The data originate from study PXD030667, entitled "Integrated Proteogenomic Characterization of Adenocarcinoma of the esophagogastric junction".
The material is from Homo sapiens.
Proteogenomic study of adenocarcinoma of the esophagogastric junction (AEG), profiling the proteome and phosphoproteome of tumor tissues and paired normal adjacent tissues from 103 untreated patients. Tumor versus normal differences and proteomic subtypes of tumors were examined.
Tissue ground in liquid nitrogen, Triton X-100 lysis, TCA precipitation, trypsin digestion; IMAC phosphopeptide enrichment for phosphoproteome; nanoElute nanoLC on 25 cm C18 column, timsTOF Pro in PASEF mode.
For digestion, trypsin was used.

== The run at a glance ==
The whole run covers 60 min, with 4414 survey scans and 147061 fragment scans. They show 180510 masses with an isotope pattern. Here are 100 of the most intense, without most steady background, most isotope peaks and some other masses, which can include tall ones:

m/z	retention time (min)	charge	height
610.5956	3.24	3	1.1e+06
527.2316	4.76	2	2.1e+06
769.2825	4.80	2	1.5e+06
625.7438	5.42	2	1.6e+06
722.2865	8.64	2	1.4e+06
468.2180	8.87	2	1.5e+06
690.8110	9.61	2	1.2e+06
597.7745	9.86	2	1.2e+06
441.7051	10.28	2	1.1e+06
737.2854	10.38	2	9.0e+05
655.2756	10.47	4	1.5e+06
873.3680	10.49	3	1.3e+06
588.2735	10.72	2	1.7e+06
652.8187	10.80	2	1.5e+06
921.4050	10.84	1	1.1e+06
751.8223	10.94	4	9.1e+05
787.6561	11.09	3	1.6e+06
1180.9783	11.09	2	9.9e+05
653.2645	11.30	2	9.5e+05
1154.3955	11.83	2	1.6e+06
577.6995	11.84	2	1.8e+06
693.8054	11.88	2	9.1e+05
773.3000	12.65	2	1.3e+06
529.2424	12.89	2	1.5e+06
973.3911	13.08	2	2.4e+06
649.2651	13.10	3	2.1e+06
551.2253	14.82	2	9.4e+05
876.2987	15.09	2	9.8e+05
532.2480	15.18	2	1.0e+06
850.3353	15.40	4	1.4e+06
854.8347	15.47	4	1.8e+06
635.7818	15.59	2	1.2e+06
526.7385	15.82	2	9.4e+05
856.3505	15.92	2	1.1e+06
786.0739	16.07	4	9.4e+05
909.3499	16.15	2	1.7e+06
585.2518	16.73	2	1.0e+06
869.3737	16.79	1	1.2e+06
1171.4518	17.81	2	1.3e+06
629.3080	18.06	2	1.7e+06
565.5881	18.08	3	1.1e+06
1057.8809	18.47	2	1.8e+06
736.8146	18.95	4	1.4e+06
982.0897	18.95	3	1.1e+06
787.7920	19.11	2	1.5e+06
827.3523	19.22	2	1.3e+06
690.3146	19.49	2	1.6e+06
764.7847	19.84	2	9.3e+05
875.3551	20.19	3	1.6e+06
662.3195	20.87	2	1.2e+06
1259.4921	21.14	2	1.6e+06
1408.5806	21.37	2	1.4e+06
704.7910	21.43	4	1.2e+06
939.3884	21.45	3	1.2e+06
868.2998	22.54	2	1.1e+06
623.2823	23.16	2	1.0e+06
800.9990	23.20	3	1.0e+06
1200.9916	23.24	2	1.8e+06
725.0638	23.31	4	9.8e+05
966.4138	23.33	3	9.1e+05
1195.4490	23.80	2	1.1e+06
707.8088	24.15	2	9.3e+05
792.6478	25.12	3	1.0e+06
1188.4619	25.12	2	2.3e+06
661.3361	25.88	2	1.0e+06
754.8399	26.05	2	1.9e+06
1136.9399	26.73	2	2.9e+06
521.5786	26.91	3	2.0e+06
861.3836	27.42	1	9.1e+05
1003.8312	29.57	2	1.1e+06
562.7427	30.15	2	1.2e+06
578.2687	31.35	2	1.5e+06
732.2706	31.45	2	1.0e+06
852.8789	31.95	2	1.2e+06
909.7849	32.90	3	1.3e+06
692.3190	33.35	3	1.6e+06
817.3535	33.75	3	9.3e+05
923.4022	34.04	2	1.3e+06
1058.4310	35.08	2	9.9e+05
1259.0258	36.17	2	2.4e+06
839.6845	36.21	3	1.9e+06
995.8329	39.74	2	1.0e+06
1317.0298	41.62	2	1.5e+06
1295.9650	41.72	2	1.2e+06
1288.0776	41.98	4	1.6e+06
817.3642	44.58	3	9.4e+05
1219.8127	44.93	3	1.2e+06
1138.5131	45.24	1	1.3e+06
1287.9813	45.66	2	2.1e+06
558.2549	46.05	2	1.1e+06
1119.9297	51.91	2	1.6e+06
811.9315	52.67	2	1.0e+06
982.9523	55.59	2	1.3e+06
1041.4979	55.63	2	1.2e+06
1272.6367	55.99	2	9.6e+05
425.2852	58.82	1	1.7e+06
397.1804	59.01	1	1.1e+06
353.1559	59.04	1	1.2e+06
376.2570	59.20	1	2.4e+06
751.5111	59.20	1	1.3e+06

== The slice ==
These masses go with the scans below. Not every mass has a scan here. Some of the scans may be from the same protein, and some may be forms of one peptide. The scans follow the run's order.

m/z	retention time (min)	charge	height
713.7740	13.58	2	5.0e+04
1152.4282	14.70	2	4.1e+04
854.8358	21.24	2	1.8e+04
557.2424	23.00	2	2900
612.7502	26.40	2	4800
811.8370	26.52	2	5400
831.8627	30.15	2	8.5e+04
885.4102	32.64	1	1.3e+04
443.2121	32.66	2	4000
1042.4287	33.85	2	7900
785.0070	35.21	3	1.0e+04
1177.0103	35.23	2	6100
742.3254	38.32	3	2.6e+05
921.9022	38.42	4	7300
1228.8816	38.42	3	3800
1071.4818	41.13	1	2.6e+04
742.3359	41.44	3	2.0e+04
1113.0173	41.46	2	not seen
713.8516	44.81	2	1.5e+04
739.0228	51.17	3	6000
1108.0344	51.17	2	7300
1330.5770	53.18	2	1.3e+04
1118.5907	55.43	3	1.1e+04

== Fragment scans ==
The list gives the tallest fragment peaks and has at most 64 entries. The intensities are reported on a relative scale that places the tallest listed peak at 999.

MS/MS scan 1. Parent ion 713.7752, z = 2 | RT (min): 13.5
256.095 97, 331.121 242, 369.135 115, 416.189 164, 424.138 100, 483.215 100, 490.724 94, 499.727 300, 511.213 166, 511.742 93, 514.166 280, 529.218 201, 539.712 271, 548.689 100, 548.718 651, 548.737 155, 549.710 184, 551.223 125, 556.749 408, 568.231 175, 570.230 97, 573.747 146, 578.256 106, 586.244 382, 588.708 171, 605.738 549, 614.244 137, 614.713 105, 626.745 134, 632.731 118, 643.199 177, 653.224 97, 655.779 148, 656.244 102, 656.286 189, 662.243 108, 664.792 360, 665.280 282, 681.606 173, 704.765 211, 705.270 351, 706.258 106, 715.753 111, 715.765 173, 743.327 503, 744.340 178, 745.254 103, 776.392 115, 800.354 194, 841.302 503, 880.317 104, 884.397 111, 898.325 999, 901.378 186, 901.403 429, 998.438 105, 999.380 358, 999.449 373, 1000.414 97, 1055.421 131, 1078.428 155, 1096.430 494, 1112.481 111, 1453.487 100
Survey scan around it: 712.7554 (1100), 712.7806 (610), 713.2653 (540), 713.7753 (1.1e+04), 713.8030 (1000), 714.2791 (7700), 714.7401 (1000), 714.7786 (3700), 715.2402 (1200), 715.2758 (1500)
What each peak is: 331.121 is b3; 416.189 is y4-98; 499.727 is y10-98^2; 511.213 is b5-18; 514.166 is y4; 529.218 is b5; 539.712 is y10-18^2; 548.718 is y10^2; 556.749 is y11-98^2; 568.231 is b6-18; 586.244 is b6; 605.738 is y11^2; 643.199 is y5; 664.792 is parent-98^2; 665.280 is b7-18; 704.765 is parent-18^2; 705.270 is parent-17^2; 743.327 is y7-98; 800.354 is y8-98; 841.302 is y7; 880.317 is y8-18; 898.325 is y8; 901.403 is y9-98; 998.438 is y10-98; 999.380 is y9; 1078.428 is y10-18; 1096.430 is y10; 1112.481 is y11-98
Likeliest peptide: SENPTGPTEGS[+79.9663]DR - 99%

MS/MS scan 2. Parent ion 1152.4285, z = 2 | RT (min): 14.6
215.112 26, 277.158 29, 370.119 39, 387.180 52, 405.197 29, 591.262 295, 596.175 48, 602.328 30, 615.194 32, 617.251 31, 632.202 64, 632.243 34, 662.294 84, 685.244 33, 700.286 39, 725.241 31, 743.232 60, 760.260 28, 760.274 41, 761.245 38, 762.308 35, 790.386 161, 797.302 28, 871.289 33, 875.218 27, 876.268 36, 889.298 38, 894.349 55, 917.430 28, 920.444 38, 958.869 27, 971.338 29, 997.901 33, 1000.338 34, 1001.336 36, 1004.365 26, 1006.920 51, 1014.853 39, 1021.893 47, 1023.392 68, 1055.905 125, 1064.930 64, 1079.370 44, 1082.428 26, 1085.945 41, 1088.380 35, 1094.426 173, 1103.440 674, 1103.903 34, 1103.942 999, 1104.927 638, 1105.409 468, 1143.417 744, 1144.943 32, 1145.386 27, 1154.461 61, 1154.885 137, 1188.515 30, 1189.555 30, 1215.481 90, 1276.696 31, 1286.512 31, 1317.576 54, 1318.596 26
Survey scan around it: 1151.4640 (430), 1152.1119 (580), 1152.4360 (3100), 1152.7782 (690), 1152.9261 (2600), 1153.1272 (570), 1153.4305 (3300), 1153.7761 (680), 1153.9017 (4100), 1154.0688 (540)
What each peak is: nothing assigned
Likeliest peptide: no reliable match

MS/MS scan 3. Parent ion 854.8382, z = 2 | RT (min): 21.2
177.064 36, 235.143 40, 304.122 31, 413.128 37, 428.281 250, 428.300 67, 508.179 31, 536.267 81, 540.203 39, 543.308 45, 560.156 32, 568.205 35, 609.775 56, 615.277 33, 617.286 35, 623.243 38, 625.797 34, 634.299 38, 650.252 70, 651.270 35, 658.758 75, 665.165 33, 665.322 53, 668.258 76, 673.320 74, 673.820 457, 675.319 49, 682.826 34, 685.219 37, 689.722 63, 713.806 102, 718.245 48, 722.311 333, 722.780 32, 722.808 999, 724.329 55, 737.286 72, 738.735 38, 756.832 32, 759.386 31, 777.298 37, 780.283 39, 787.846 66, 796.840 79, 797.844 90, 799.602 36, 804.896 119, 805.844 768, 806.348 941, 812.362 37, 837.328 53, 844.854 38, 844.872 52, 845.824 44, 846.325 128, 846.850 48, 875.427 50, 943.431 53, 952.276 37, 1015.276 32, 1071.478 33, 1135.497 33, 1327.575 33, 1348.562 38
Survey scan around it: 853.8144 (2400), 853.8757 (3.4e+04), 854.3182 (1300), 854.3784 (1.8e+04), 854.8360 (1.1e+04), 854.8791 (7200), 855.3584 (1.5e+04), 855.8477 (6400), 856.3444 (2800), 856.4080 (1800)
What each peak is: 428.281 is y4; 540.203 is b5; 543.308 is y5; 615.277 is y12-98^2; 650.252 is b6-18; 668.258 is b6; 689.722 is b12^2; 737.286 is b7-98; 759.386 is y7; 777.298 is y14-18^2; 805.844 is parent-98^2; 806.348 is parent-98^2 iso1; 845.824 is parent-18^2; 846.325 is parent-17^2; 943.431 is y9-98; 1071.478 is y10-98
Likeliest peptide: HEDGTQS[+79.9663]DSEDPLAK - 95%

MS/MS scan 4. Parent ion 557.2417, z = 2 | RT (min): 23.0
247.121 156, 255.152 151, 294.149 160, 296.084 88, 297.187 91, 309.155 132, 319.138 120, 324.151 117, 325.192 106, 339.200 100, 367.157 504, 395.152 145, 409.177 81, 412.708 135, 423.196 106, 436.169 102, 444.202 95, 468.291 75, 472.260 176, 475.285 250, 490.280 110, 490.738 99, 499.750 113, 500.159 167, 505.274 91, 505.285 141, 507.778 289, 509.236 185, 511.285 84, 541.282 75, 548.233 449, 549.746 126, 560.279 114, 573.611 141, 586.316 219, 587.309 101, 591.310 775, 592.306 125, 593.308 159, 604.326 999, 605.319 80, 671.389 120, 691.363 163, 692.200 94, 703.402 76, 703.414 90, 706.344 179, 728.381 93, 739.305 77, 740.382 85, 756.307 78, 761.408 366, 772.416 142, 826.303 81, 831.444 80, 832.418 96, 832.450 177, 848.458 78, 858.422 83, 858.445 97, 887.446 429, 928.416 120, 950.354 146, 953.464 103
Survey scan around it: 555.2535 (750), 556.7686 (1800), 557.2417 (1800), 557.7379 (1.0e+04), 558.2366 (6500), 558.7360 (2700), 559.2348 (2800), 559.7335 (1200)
What each peak is: 475.285 is y4; 548.233 is parent-18^2; 586.316 is y5-18; 587.309 is y5-17; 604.326 is y5; 703.402 is y6; 756.307 is b7-98; 772.416 is y7-98; 887.446 is y8-98; 950.354 is b8-17
Likeliest peptide: QDS[+79.9663]VESQLK - 99%

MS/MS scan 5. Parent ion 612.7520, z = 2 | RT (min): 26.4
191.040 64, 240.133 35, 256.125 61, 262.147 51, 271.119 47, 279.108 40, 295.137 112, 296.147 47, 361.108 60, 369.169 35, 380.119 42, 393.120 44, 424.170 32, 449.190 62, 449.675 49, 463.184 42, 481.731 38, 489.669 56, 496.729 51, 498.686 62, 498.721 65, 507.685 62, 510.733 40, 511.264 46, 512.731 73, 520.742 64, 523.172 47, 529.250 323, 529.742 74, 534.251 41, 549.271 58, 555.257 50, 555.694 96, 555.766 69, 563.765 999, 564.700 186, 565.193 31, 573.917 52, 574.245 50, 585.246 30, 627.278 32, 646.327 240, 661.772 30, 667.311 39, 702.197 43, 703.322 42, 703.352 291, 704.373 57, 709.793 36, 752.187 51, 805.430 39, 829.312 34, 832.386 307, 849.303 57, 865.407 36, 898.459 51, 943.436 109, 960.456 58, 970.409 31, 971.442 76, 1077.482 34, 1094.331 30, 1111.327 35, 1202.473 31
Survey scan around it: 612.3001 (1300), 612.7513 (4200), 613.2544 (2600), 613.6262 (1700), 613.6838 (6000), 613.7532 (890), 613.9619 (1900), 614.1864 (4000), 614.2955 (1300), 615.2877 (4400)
What each peak is: 256.125 is internal GPT; 262.147 is y2; 295.137 is b3-98; 393.120 is b3; 520.742 is y9-17^2; 529.250 is y9^2; 549.271 is y4; 563.765 is parent-98^2; 646.327 is y5; 703.352 is y6; 832.386 is y7; 943.436 is y8-17; 960.456 is y8
Likeliest peptide: S[+79.9663]PQEGPTWSR - 99%

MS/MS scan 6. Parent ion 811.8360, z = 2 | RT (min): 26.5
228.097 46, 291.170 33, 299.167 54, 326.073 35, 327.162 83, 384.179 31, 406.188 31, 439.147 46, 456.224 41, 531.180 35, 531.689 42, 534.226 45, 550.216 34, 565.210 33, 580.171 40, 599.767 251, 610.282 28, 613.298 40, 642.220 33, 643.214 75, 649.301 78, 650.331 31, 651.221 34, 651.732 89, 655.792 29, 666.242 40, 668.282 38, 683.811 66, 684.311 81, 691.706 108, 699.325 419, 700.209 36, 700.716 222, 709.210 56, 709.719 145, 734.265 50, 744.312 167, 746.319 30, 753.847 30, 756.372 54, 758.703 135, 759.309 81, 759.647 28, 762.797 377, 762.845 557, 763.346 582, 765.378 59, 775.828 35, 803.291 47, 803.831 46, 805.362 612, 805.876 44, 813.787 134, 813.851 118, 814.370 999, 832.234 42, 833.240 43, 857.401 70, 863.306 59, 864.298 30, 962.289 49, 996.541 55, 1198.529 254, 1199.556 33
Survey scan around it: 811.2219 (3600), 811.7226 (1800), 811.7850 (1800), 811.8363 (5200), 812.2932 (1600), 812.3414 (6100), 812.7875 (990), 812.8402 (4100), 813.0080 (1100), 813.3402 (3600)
What each peak is: 228.097 is b3-98; 326.073 is b3; 327.162 is b4-98; 456.224 is y4; 599.767 is y11^2; 649.301 is y12^2; 668.282 is b7-98; 683.811 is y13-98^2; 684.311 is y13-98^2 iso1; 744.312 is y7; 759.309 is y14-18^2; 762.845 is parent-98^2; 763.346 is parent-98^2 iso1; 857.401 is y8; 1198.529 is y11
Likeliest peptide: SAS[+79.9663]VPDELGAC[+57.0215]GHSR - 65% or S[+79.9663]ASVPDELGAC[+57.0215]GHSR - 25%

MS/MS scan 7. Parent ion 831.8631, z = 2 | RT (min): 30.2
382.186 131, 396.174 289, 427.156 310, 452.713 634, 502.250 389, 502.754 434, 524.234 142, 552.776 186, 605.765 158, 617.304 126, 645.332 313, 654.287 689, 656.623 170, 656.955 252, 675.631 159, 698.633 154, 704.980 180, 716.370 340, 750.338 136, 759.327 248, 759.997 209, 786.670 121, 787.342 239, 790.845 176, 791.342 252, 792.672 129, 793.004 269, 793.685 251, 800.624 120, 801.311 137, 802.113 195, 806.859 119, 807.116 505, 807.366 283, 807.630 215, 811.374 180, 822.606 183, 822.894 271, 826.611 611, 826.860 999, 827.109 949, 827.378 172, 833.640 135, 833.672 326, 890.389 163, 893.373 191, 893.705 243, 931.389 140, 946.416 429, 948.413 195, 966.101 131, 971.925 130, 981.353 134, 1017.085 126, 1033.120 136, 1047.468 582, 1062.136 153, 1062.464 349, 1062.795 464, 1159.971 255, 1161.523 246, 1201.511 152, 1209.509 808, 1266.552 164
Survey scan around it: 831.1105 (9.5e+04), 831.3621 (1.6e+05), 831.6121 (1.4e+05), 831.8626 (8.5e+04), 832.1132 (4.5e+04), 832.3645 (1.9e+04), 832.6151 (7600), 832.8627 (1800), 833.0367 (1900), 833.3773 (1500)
What each peak is: 759.327 is y12-17^2; 787.342 is b6
Likeliest peptide: QMQRDQEPC[+57.0215]SVER - 45%

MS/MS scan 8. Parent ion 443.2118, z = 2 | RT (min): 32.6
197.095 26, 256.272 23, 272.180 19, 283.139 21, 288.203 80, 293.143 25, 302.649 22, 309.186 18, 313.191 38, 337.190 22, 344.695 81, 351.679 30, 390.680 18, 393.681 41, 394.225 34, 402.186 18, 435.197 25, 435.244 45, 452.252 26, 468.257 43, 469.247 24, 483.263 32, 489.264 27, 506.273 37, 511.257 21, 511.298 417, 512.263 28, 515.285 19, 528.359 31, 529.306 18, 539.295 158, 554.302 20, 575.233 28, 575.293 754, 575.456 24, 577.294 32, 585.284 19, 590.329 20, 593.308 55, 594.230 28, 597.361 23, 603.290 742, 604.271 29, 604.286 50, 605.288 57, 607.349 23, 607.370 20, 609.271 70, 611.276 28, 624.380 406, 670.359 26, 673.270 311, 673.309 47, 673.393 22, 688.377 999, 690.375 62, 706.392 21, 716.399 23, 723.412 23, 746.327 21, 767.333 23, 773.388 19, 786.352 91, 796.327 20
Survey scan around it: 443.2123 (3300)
What each peak is: 288.203 is y2; 344.695 is y6-98^2; 393.681 is y6^2; 394.225 is parent-98^2; 435.244 is y3; 506.273 is y4; 575.293 is y5-98; 609.271 is y5-64; 673.270 is y5; 688.377 is y6-98; 786.352 is y6
Likeliest peptide: VLS[+79.9663]AM[+15.9949]IR - 99%

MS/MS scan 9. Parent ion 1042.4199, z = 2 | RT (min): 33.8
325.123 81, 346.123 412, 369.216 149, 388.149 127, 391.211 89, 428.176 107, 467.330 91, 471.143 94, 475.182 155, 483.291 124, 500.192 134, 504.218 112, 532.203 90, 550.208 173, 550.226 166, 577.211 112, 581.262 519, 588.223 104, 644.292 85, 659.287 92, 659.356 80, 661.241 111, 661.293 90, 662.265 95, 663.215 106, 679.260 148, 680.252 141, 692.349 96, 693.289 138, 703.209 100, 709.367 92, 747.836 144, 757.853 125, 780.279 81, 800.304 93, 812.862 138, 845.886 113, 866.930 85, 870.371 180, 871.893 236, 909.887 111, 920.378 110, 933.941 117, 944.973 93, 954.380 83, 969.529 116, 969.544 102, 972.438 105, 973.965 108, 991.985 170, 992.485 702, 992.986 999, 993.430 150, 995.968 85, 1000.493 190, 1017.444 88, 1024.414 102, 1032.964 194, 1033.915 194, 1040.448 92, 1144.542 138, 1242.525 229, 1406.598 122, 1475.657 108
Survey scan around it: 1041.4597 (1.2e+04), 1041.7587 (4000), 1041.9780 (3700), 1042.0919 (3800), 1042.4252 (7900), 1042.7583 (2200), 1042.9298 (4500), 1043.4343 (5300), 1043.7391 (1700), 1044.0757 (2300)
What each peak is: 346.123 is b3; 467.330 is internal KPLK; 475.182 is b4-18; 483.291 is y5-98; 532.203 is b5-18; 550.208 is b5; 581.262 is y5; 661.241 is b6-18; 679.260 is b6; 692.349 is y6-17; 709.367 is y6; 920.378 is y16^2; 993.430 is parent-98^2; 1033.915 is parent-17^2; 1040.448 is y9; 1144.542 is y11-98; 1242.525 is y11
Likeliest peptide: DETFGEYSDSDEKPLKGS[+79.9663] - 90%

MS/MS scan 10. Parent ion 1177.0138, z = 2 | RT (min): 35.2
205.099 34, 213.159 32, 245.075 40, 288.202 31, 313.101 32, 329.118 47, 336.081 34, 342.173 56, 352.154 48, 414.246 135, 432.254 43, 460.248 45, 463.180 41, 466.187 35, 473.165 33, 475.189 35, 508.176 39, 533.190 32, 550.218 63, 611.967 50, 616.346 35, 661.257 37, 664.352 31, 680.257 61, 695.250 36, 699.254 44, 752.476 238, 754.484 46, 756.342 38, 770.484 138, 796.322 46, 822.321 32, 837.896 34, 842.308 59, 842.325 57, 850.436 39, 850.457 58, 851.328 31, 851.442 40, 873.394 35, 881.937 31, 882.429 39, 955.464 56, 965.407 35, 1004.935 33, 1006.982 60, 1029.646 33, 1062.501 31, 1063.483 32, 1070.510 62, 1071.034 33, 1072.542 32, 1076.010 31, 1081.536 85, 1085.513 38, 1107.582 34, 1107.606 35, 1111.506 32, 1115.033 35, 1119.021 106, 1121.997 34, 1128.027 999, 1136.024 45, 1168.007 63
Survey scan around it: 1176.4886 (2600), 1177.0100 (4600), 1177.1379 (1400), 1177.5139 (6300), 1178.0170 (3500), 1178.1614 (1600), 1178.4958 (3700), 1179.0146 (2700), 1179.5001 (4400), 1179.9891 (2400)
What each peak is: 205.099 is internal FG; 245.075 is b2; 288.202 is y2; 414.246 is y4-98; 475.189 is b4-18; 550.218 is b5; 661.257 is b6-18; 752.476 is y7-98; 837.896 is y14^2; 842.325 is b7; 850.457 is y7; 881.937 is y16-98^2; 955.464 is y17-98^2; 1070.510 is y19-98^2; 1107.582 is y9; 1128.027 is parent-98^2; 1168.007 is parent-18^2
Likeliest peptide: DETFGEYSDSDEKPLKGS[+79.9663]LR - 98%

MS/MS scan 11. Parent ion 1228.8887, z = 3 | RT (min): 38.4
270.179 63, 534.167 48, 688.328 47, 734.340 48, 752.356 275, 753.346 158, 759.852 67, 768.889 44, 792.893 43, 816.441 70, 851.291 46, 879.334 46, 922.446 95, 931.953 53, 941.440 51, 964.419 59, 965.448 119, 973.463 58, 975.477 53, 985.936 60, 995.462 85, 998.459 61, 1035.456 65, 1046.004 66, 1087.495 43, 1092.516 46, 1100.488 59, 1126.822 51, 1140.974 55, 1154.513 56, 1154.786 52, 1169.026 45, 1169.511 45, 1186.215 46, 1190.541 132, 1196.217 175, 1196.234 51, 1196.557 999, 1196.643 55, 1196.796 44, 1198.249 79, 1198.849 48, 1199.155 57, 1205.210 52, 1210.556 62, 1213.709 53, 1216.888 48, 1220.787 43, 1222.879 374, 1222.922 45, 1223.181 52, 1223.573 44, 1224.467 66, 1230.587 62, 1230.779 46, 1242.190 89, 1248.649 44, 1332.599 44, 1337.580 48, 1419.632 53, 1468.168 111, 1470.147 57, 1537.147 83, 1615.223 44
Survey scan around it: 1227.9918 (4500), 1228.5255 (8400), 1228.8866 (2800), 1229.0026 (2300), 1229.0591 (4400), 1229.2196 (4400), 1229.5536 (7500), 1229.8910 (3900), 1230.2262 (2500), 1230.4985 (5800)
What each peak is: 734.340 is b6-18; 752.356 is b6; 759.852 is b13^2; 816.441 is y7; 922.446 is b16-17^2; 964.419 is b8; 995.462 is b17^2; 1046.004 is b18^2; 1190.541 is b10; 1196.234 is parent-98^3; 1222.879 is parent-18^3; 1223.181 is parent-17^3
Likeliest peptide: EKEDLHPDPEIQSVKDETFGEY[+79.9663]SDSDEKPLK - 35% or EKEDLHPDPEIQSVKDETFGEYS[+79.9663]DSDEKPLK - 20%

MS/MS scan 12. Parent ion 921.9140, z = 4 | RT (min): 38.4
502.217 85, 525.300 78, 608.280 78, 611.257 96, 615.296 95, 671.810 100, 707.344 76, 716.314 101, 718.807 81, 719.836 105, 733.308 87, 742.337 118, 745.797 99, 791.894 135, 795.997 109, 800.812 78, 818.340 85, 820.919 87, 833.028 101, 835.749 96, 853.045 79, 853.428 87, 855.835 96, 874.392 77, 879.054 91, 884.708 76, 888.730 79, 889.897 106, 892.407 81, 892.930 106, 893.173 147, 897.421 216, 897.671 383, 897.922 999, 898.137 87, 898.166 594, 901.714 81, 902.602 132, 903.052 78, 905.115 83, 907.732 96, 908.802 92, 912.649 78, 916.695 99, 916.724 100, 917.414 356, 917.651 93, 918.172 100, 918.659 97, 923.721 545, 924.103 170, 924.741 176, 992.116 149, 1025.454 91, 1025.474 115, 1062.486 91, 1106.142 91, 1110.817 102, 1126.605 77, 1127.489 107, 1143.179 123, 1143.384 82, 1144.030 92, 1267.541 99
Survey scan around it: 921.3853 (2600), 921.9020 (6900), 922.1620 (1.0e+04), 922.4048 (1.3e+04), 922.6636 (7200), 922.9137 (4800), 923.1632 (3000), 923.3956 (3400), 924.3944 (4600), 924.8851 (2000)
What each peak is: 502.217 is b4; 615.296 is b5; 707.344 is b12-18^2; 897.421 is parent-98^4; 897.671 is parent-98^4 iso1; 897.922 is parent-98^4 iso2; 898.166 is parent-98^4 iso3; 907.732 is y23^3; 917.414 is parent-18^4; 917.651 is parent-17^4; 1025.454 is y17-18^2; 1127.489 is y19^2; 1143.179 is y29^3
Likeliest peptide: EKEDLHPDPEIQSVKDETFGEY[+79.9663]SDSDEKPLK - 60%

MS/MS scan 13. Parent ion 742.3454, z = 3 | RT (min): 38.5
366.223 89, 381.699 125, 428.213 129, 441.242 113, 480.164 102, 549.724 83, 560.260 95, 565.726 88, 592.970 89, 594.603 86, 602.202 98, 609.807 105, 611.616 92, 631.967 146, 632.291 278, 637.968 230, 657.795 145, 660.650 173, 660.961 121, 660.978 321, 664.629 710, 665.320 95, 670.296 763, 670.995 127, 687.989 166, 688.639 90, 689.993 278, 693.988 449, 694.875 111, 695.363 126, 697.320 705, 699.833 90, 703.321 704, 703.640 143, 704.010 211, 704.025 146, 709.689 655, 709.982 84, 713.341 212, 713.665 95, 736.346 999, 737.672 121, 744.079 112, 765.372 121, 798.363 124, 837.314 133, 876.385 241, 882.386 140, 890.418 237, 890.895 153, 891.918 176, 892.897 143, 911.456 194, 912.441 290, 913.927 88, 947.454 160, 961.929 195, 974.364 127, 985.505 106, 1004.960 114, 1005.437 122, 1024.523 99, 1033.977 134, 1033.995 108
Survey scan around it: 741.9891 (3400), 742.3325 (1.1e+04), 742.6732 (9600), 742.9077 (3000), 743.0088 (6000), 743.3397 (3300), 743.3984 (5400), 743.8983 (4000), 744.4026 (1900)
What each peak is: 428.213 is b5-18; 441.242 is y4; 560.260 is b6; 565.726 is y10^2; 657.795 is y12^2; 660.650 is y18^3; 694.875 is b14^2; 697.320 is b7; 709.689 is parent-98^3; 736.346 is parent-18^3; 798.363 is b8; 837.314 is y7; 876.385 is y8-98; 890.418 is y16^2; 892.897 is b17^2; 911.456 is b9; 912.441 is b18-98^2; 974.364 is y8; 1004.960 is b19^2; 1024.523 is b10; 1033.995 is y19^2
Likeliest peptide: SASSLNHTILAGVHS[+79.9663]NDHSVV - 98%

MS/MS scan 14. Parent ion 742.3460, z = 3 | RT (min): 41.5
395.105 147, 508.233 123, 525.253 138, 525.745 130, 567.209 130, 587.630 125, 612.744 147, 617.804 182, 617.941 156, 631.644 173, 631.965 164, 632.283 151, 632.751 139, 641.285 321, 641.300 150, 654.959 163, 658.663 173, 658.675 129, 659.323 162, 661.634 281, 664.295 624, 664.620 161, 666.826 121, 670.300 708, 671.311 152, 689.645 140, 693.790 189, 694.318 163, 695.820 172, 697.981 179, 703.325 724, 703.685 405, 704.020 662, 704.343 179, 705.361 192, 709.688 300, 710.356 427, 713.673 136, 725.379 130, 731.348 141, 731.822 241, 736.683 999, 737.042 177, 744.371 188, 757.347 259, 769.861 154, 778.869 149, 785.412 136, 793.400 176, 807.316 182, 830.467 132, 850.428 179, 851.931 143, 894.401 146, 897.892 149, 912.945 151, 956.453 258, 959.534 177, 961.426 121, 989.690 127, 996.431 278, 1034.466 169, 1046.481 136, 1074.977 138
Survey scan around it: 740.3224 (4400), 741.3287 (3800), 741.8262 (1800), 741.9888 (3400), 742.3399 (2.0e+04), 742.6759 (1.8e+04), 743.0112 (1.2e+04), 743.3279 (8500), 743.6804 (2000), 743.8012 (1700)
What each peak is: 525.745 is y10^2; 617.804 is y12^2; 670.300 is y6; 709.688 is parent-98^3; 736.683 is parent-17^3; 757.347 is y7; 769.861 is b15-17^2; 793.400 is y15^2; 850.428 is y16^2; 894.401 is y8; 961.426 is b18^2; 996.431 is b19-17^2
Likeliest peptide: S[+79.9663]ASSLNHTILAGVHSNDHSVV - 55% or SAS[+79.9663]SLNHTILAGVHSNDHSVV - 20% or SASS[+79.9663]LNHTILAGVHSNDHSVV - 15%

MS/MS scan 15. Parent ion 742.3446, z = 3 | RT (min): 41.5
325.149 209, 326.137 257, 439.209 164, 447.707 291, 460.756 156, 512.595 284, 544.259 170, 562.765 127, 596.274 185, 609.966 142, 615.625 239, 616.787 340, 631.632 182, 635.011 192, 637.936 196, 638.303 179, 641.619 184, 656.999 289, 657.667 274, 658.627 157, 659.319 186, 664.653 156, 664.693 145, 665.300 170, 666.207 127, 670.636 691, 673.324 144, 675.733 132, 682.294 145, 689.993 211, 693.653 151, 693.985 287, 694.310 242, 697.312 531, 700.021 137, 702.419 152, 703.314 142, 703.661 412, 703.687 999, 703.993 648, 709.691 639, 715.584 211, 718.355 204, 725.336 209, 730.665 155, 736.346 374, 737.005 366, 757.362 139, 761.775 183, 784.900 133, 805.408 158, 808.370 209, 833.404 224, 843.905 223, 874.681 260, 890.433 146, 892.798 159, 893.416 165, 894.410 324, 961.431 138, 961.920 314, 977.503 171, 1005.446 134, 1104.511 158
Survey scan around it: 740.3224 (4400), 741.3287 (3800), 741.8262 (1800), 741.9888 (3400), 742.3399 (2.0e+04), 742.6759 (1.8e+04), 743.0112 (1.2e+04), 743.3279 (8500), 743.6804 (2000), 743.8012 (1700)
What each peak is: 447.707 is y8^2; 616.787 is b12^2; 709.691 is parent-98^3; 736.346 is parent-18^3; 784.900 is y15-17^2; 843.905 is b17-98^2; 894.410 is y8; 961.431 is b18^2; 1104.511 is b10
Likeliest peptide: S[+79.9663]ASSLNHTILAGVHSNDHSVV - 30% or SASSLNHT[+79.9663]ILAGVHSNDHSVV - 30% or SASS[+79.9663]LNHTILAGVHSNDHSVV - 15% or SAS[+79.9663]SLNHTILAGVHSNDHSVV - 15%

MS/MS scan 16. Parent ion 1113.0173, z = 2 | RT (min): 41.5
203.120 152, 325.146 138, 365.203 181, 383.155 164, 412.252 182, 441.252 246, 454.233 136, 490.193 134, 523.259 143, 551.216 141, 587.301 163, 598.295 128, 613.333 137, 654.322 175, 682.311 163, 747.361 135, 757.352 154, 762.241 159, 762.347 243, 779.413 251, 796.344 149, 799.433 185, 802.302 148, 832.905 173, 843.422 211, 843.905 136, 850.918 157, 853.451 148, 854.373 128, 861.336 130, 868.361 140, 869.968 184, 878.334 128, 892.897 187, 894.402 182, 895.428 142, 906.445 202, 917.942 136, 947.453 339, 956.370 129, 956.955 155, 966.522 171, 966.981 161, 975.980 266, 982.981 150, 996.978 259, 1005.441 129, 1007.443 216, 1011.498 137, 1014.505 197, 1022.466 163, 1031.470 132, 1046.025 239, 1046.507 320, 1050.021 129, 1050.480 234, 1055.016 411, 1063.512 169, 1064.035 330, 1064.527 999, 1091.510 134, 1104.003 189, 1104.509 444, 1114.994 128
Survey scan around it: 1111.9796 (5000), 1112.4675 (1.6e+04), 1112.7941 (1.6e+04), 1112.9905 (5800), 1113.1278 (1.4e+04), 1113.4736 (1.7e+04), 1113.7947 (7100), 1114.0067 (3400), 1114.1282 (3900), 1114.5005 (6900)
What each peak is: 441.252 is y4; 757.352 is y7; 843.905 is b17-98^2; 878.334 is b8; 892.897 is b17^2; 894.402 is y8; 1050.480 is y10; 1064.035 is parent-98^2; 1104.003 is parent-18^2; 1104.509 is b10
Likeliest peptide: S[+79.9663]ASSLNHTILAGVHSNDHSVV - 60% or SASSLNHT[+79.9663]ILAGVHSNDHSVV - 10% or SASS[+79.9663]LNHTILAGVHSNDHSVV - 10% or SAS[+79.9663]SLNHTILAGVHSNDHSVV - 10%

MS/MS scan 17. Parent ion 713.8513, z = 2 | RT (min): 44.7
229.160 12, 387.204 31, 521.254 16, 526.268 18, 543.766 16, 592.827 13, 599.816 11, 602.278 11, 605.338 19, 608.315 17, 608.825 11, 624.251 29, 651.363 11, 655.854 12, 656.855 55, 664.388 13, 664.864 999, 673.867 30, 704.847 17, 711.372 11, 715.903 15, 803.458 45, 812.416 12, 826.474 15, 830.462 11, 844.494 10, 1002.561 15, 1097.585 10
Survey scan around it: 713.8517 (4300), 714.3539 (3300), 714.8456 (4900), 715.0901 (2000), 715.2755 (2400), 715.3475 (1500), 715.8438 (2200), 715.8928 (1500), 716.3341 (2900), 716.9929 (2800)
What each peak is: 387.204 is b3; 526.268 is y5-98; 608.315 is y10-98^2; 624.251 is y5; 664.864 is parent-98^2; 704.847 is parent-18^2; 803.458 is b6; 1097.585 is b9-98
Likeliest peptide: ILC[+57.0215]LFRPQS[+79.9663]GR - 90%

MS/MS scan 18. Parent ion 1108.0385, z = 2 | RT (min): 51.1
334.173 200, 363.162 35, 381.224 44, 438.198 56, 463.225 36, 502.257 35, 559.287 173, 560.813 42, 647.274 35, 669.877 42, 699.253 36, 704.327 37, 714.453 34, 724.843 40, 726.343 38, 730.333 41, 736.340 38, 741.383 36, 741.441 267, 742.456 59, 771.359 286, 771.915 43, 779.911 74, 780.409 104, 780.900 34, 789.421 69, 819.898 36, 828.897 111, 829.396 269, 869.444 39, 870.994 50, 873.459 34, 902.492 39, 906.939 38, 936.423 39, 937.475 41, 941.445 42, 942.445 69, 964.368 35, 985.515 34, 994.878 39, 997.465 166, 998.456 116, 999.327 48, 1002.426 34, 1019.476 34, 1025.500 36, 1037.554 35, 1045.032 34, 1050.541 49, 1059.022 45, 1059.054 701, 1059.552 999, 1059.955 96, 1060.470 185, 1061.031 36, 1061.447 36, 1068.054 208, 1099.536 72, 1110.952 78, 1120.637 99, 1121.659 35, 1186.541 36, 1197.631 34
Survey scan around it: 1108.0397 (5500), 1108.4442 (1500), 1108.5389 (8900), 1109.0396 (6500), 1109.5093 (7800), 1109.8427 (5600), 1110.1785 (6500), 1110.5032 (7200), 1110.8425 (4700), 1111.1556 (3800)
What each peak is: 334.173 is y3; 438.198 is internal PDGPA; 502.257 is y5; 559.287 is y6; 560.813 is b10-98^2; 741.441 is b6; 771.359 is y8; 779.911 is b14-98^2; 780.409 is b14-98^2 iso1; 819.898 is b14-18^2; 828.897 is b14^2; 941.445 is b17^2; 997.465 is y10; 1025.500 is b19^2; 1059.054 is parent-98^2; 1059.552 is parent-98^2 iso1; 1099.536 is parent-17^2; 1120.637 is b10-98
Likeliest peptide: MVIQLRPGRS[+79.9663]PEPDGPAPAF - 90%

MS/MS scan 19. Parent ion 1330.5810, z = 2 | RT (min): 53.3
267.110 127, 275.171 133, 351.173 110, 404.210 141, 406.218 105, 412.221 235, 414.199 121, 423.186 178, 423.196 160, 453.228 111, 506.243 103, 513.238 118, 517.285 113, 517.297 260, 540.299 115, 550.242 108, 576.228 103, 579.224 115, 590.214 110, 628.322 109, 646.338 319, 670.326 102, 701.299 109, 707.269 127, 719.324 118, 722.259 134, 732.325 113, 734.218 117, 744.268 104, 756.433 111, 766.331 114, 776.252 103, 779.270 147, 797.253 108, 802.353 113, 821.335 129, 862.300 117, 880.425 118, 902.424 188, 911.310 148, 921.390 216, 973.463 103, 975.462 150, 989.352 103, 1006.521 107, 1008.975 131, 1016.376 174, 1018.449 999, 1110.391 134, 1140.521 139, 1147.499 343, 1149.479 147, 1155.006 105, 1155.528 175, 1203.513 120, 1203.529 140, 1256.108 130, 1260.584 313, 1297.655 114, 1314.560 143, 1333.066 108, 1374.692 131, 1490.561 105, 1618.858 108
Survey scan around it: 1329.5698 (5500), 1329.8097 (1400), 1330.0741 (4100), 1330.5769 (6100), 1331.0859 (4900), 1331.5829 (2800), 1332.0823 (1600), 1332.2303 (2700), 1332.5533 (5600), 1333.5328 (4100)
What each peak is: 275.171 is y2; 404.210 is y3; 517.297 is y4; 628.322 is y5-18; 646.338 is y5; 921.390 is y7; 973.463 is b11-98; 1008.975 is y18-98^2; 1018.449 is y8; 1147.499 is y9; 1260.584 is y10
Likeliest peptide: NTSVGSTS[+79.9663]TGVESILEPC[+57.0215]DEIEQK - 30% or NTSVGSTSTGVES[+79.9663]ILEPC[+57.0215]DEIEQK - 15% or NTS[+79.9663]VGSTSTGVESILEPC[+57.0215]DEIEQK - 10% or NTSVGS[+79.9663]TSTGVESILEPC[+57.0215]DEIEQK - 10%

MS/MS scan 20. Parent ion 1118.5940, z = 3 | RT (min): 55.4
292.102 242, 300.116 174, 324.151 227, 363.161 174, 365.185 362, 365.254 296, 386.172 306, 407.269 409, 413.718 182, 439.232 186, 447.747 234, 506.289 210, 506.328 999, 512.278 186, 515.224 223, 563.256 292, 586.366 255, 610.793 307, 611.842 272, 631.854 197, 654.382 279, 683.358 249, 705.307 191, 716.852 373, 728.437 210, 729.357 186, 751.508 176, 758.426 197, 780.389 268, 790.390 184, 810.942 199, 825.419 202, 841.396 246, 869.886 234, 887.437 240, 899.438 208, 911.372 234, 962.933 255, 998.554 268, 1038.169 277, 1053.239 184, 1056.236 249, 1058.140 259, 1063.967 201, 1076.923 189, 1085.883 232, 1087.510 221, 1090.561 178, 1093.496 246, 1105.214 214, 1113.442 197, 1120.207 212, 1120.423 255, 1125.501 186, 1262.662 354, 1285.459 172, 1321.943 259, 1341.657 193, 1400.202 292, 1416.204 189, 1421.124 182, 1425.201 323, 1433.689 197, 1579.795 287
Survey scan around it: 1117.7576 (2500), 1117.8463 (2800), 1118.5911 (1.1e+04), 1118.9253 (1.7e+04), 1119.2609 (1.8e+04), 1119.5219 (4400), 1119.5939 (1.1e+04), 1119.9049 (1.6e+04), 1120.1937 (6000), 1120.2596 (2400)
What each peak is: 506.328 is b5; 586.366 is y5; 1341.657 is y12; 1416.204 is y28-17^2
Likeliest peptide: VPPVLPAPLTPHGTSPVGPPTPPPAPT[+79.9663]DPQLTK - 35% or VPPVLPAPLTPHGTSPVGPPT[+79.9663]PPPAPTDPQLTK - 10% or VPPVLPAPLTPHGTS[+79.9663]PVGPPTPPPAPTDPQLTK - 5%

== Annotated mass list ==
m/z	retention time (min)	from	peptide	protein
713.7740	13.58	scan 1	SENPTGPTEGS[+79.9663]DR	LPAR1
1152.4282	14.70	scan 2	unlabelled	-
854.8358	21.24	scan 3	HEDGTQS[+79.9663]DSEDPLAK	CEP170B
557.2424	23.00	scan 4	QDS[+79.9663]VESQLK	EEIG2
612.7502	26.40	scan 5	S[+79.9663]PQEGPTWSR	CEP170B
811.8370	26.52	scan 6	SAS[+79.9663]VPDELGAC[+57.0215]GHSR (site uncertain)	EEIG2
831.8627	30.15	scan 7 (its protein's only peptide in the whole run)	QMQRDQEPC[+57.0215]SVER (only a guess)	TCHHL1, if the peptide is right (rests on one peptide)
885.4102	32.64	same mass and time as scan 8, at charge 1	VLS[+79.9663]AM[+15.9949]IR	DNPH1
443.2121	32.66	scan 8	VLS[+79.9663]AM[+15.9949]IR	DNPH1
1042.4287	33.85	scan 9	DETFGEYSDSDEKPLKGS[+79.9663]	CHL1
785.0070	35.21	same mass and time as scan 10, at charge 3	DETFGEYSDSDEKPLKGS[+79.9663]LR	CHL1
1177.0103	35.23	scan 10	DETFGEYSDSDEKPLKGS[+79.9663]LR	CHL1
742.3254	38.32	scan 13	SASSLNHTILAGVHS[+79.9663]NDHSVV	LPAR1
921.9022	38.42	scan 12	EKEDLHPDPEIQSVKDETFGEY[+79.9663]SDSDEKPLK (uncertain)	CHL1, if the peptide is right
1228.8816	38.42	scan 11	EKEDLHPDPEIQSVKDETFGEY[+79.9663]SDSDEKPLK (only a guess)	CHL1, if the peptide is right
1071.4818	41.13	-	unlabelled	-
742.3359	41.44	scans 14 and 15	S[+79.9663]ASSLNHTILAGVHSNDHSVV (site uncertain)	LPAR1
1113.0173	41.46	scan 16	S[+79.9663]ASSLNHTILAGVHSNDHSVV (site uncertain)	LPAR1
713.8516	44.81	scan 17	ILC[+57.0215]LFRPQS[+79.9663]GR	DNPH1
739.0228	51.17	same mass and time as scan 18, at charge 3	MVIQLRPGRS[+79.9663]PEPDGPAPAF	CEP170B
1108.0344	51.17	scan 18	MVIQLRPGRS[+79.9663]PEPDGPAPAF	CEP170B
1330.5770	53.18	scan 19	NTSVGSTS[+79.9663]TGVESILEPC[+57.0215]DEIEQK (only a guess)	EEIG2, if the peptide is right
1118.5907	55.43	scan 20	VPPVLPAPLTPHGTSPVGPPTPPPAPT[+79.9663]DPQLTK (only a guess)	CEP170B, if the peptide is right

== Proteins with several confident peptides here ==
- Scans 1, 13, 14, 15 and 16: 2 peptides of Lysophosphatidic acid receptor 1 (LPAR1, Q92633). These scans cover residues 331-364 of its 364 residues.
- Scans 3, 5 and 18: 3 peptides of Centrosomal protein of 170 kDa protein B (CEP170B, Q9Y4F5). These scans cover residues 354-368, 772-781 and 844-863 of its 1589 residues. Scan 20 may belong here too.
- Scans 4 and 6: 2 peptides of EEIG family member 2 (EEIG2, Q5T8I3). These scans cover residues 191-205 and 286-294 of its 360 residues. Scan 19 may belong here too.
- Scans 8 and 17: 2 peptides of 5-hydroxymethyl-dUMP N-hydrolase (DNPH1, O43598). These scans cover residues 115-132 of its 174 residues.
- Scans 9 and 10: 2 peptides of Neural cell adhesion molecule L1-like protein (CHL1, O00533). These scans cover residues 1130-1149 of its 1208 residues. Scans 11 and 12 may belong here too.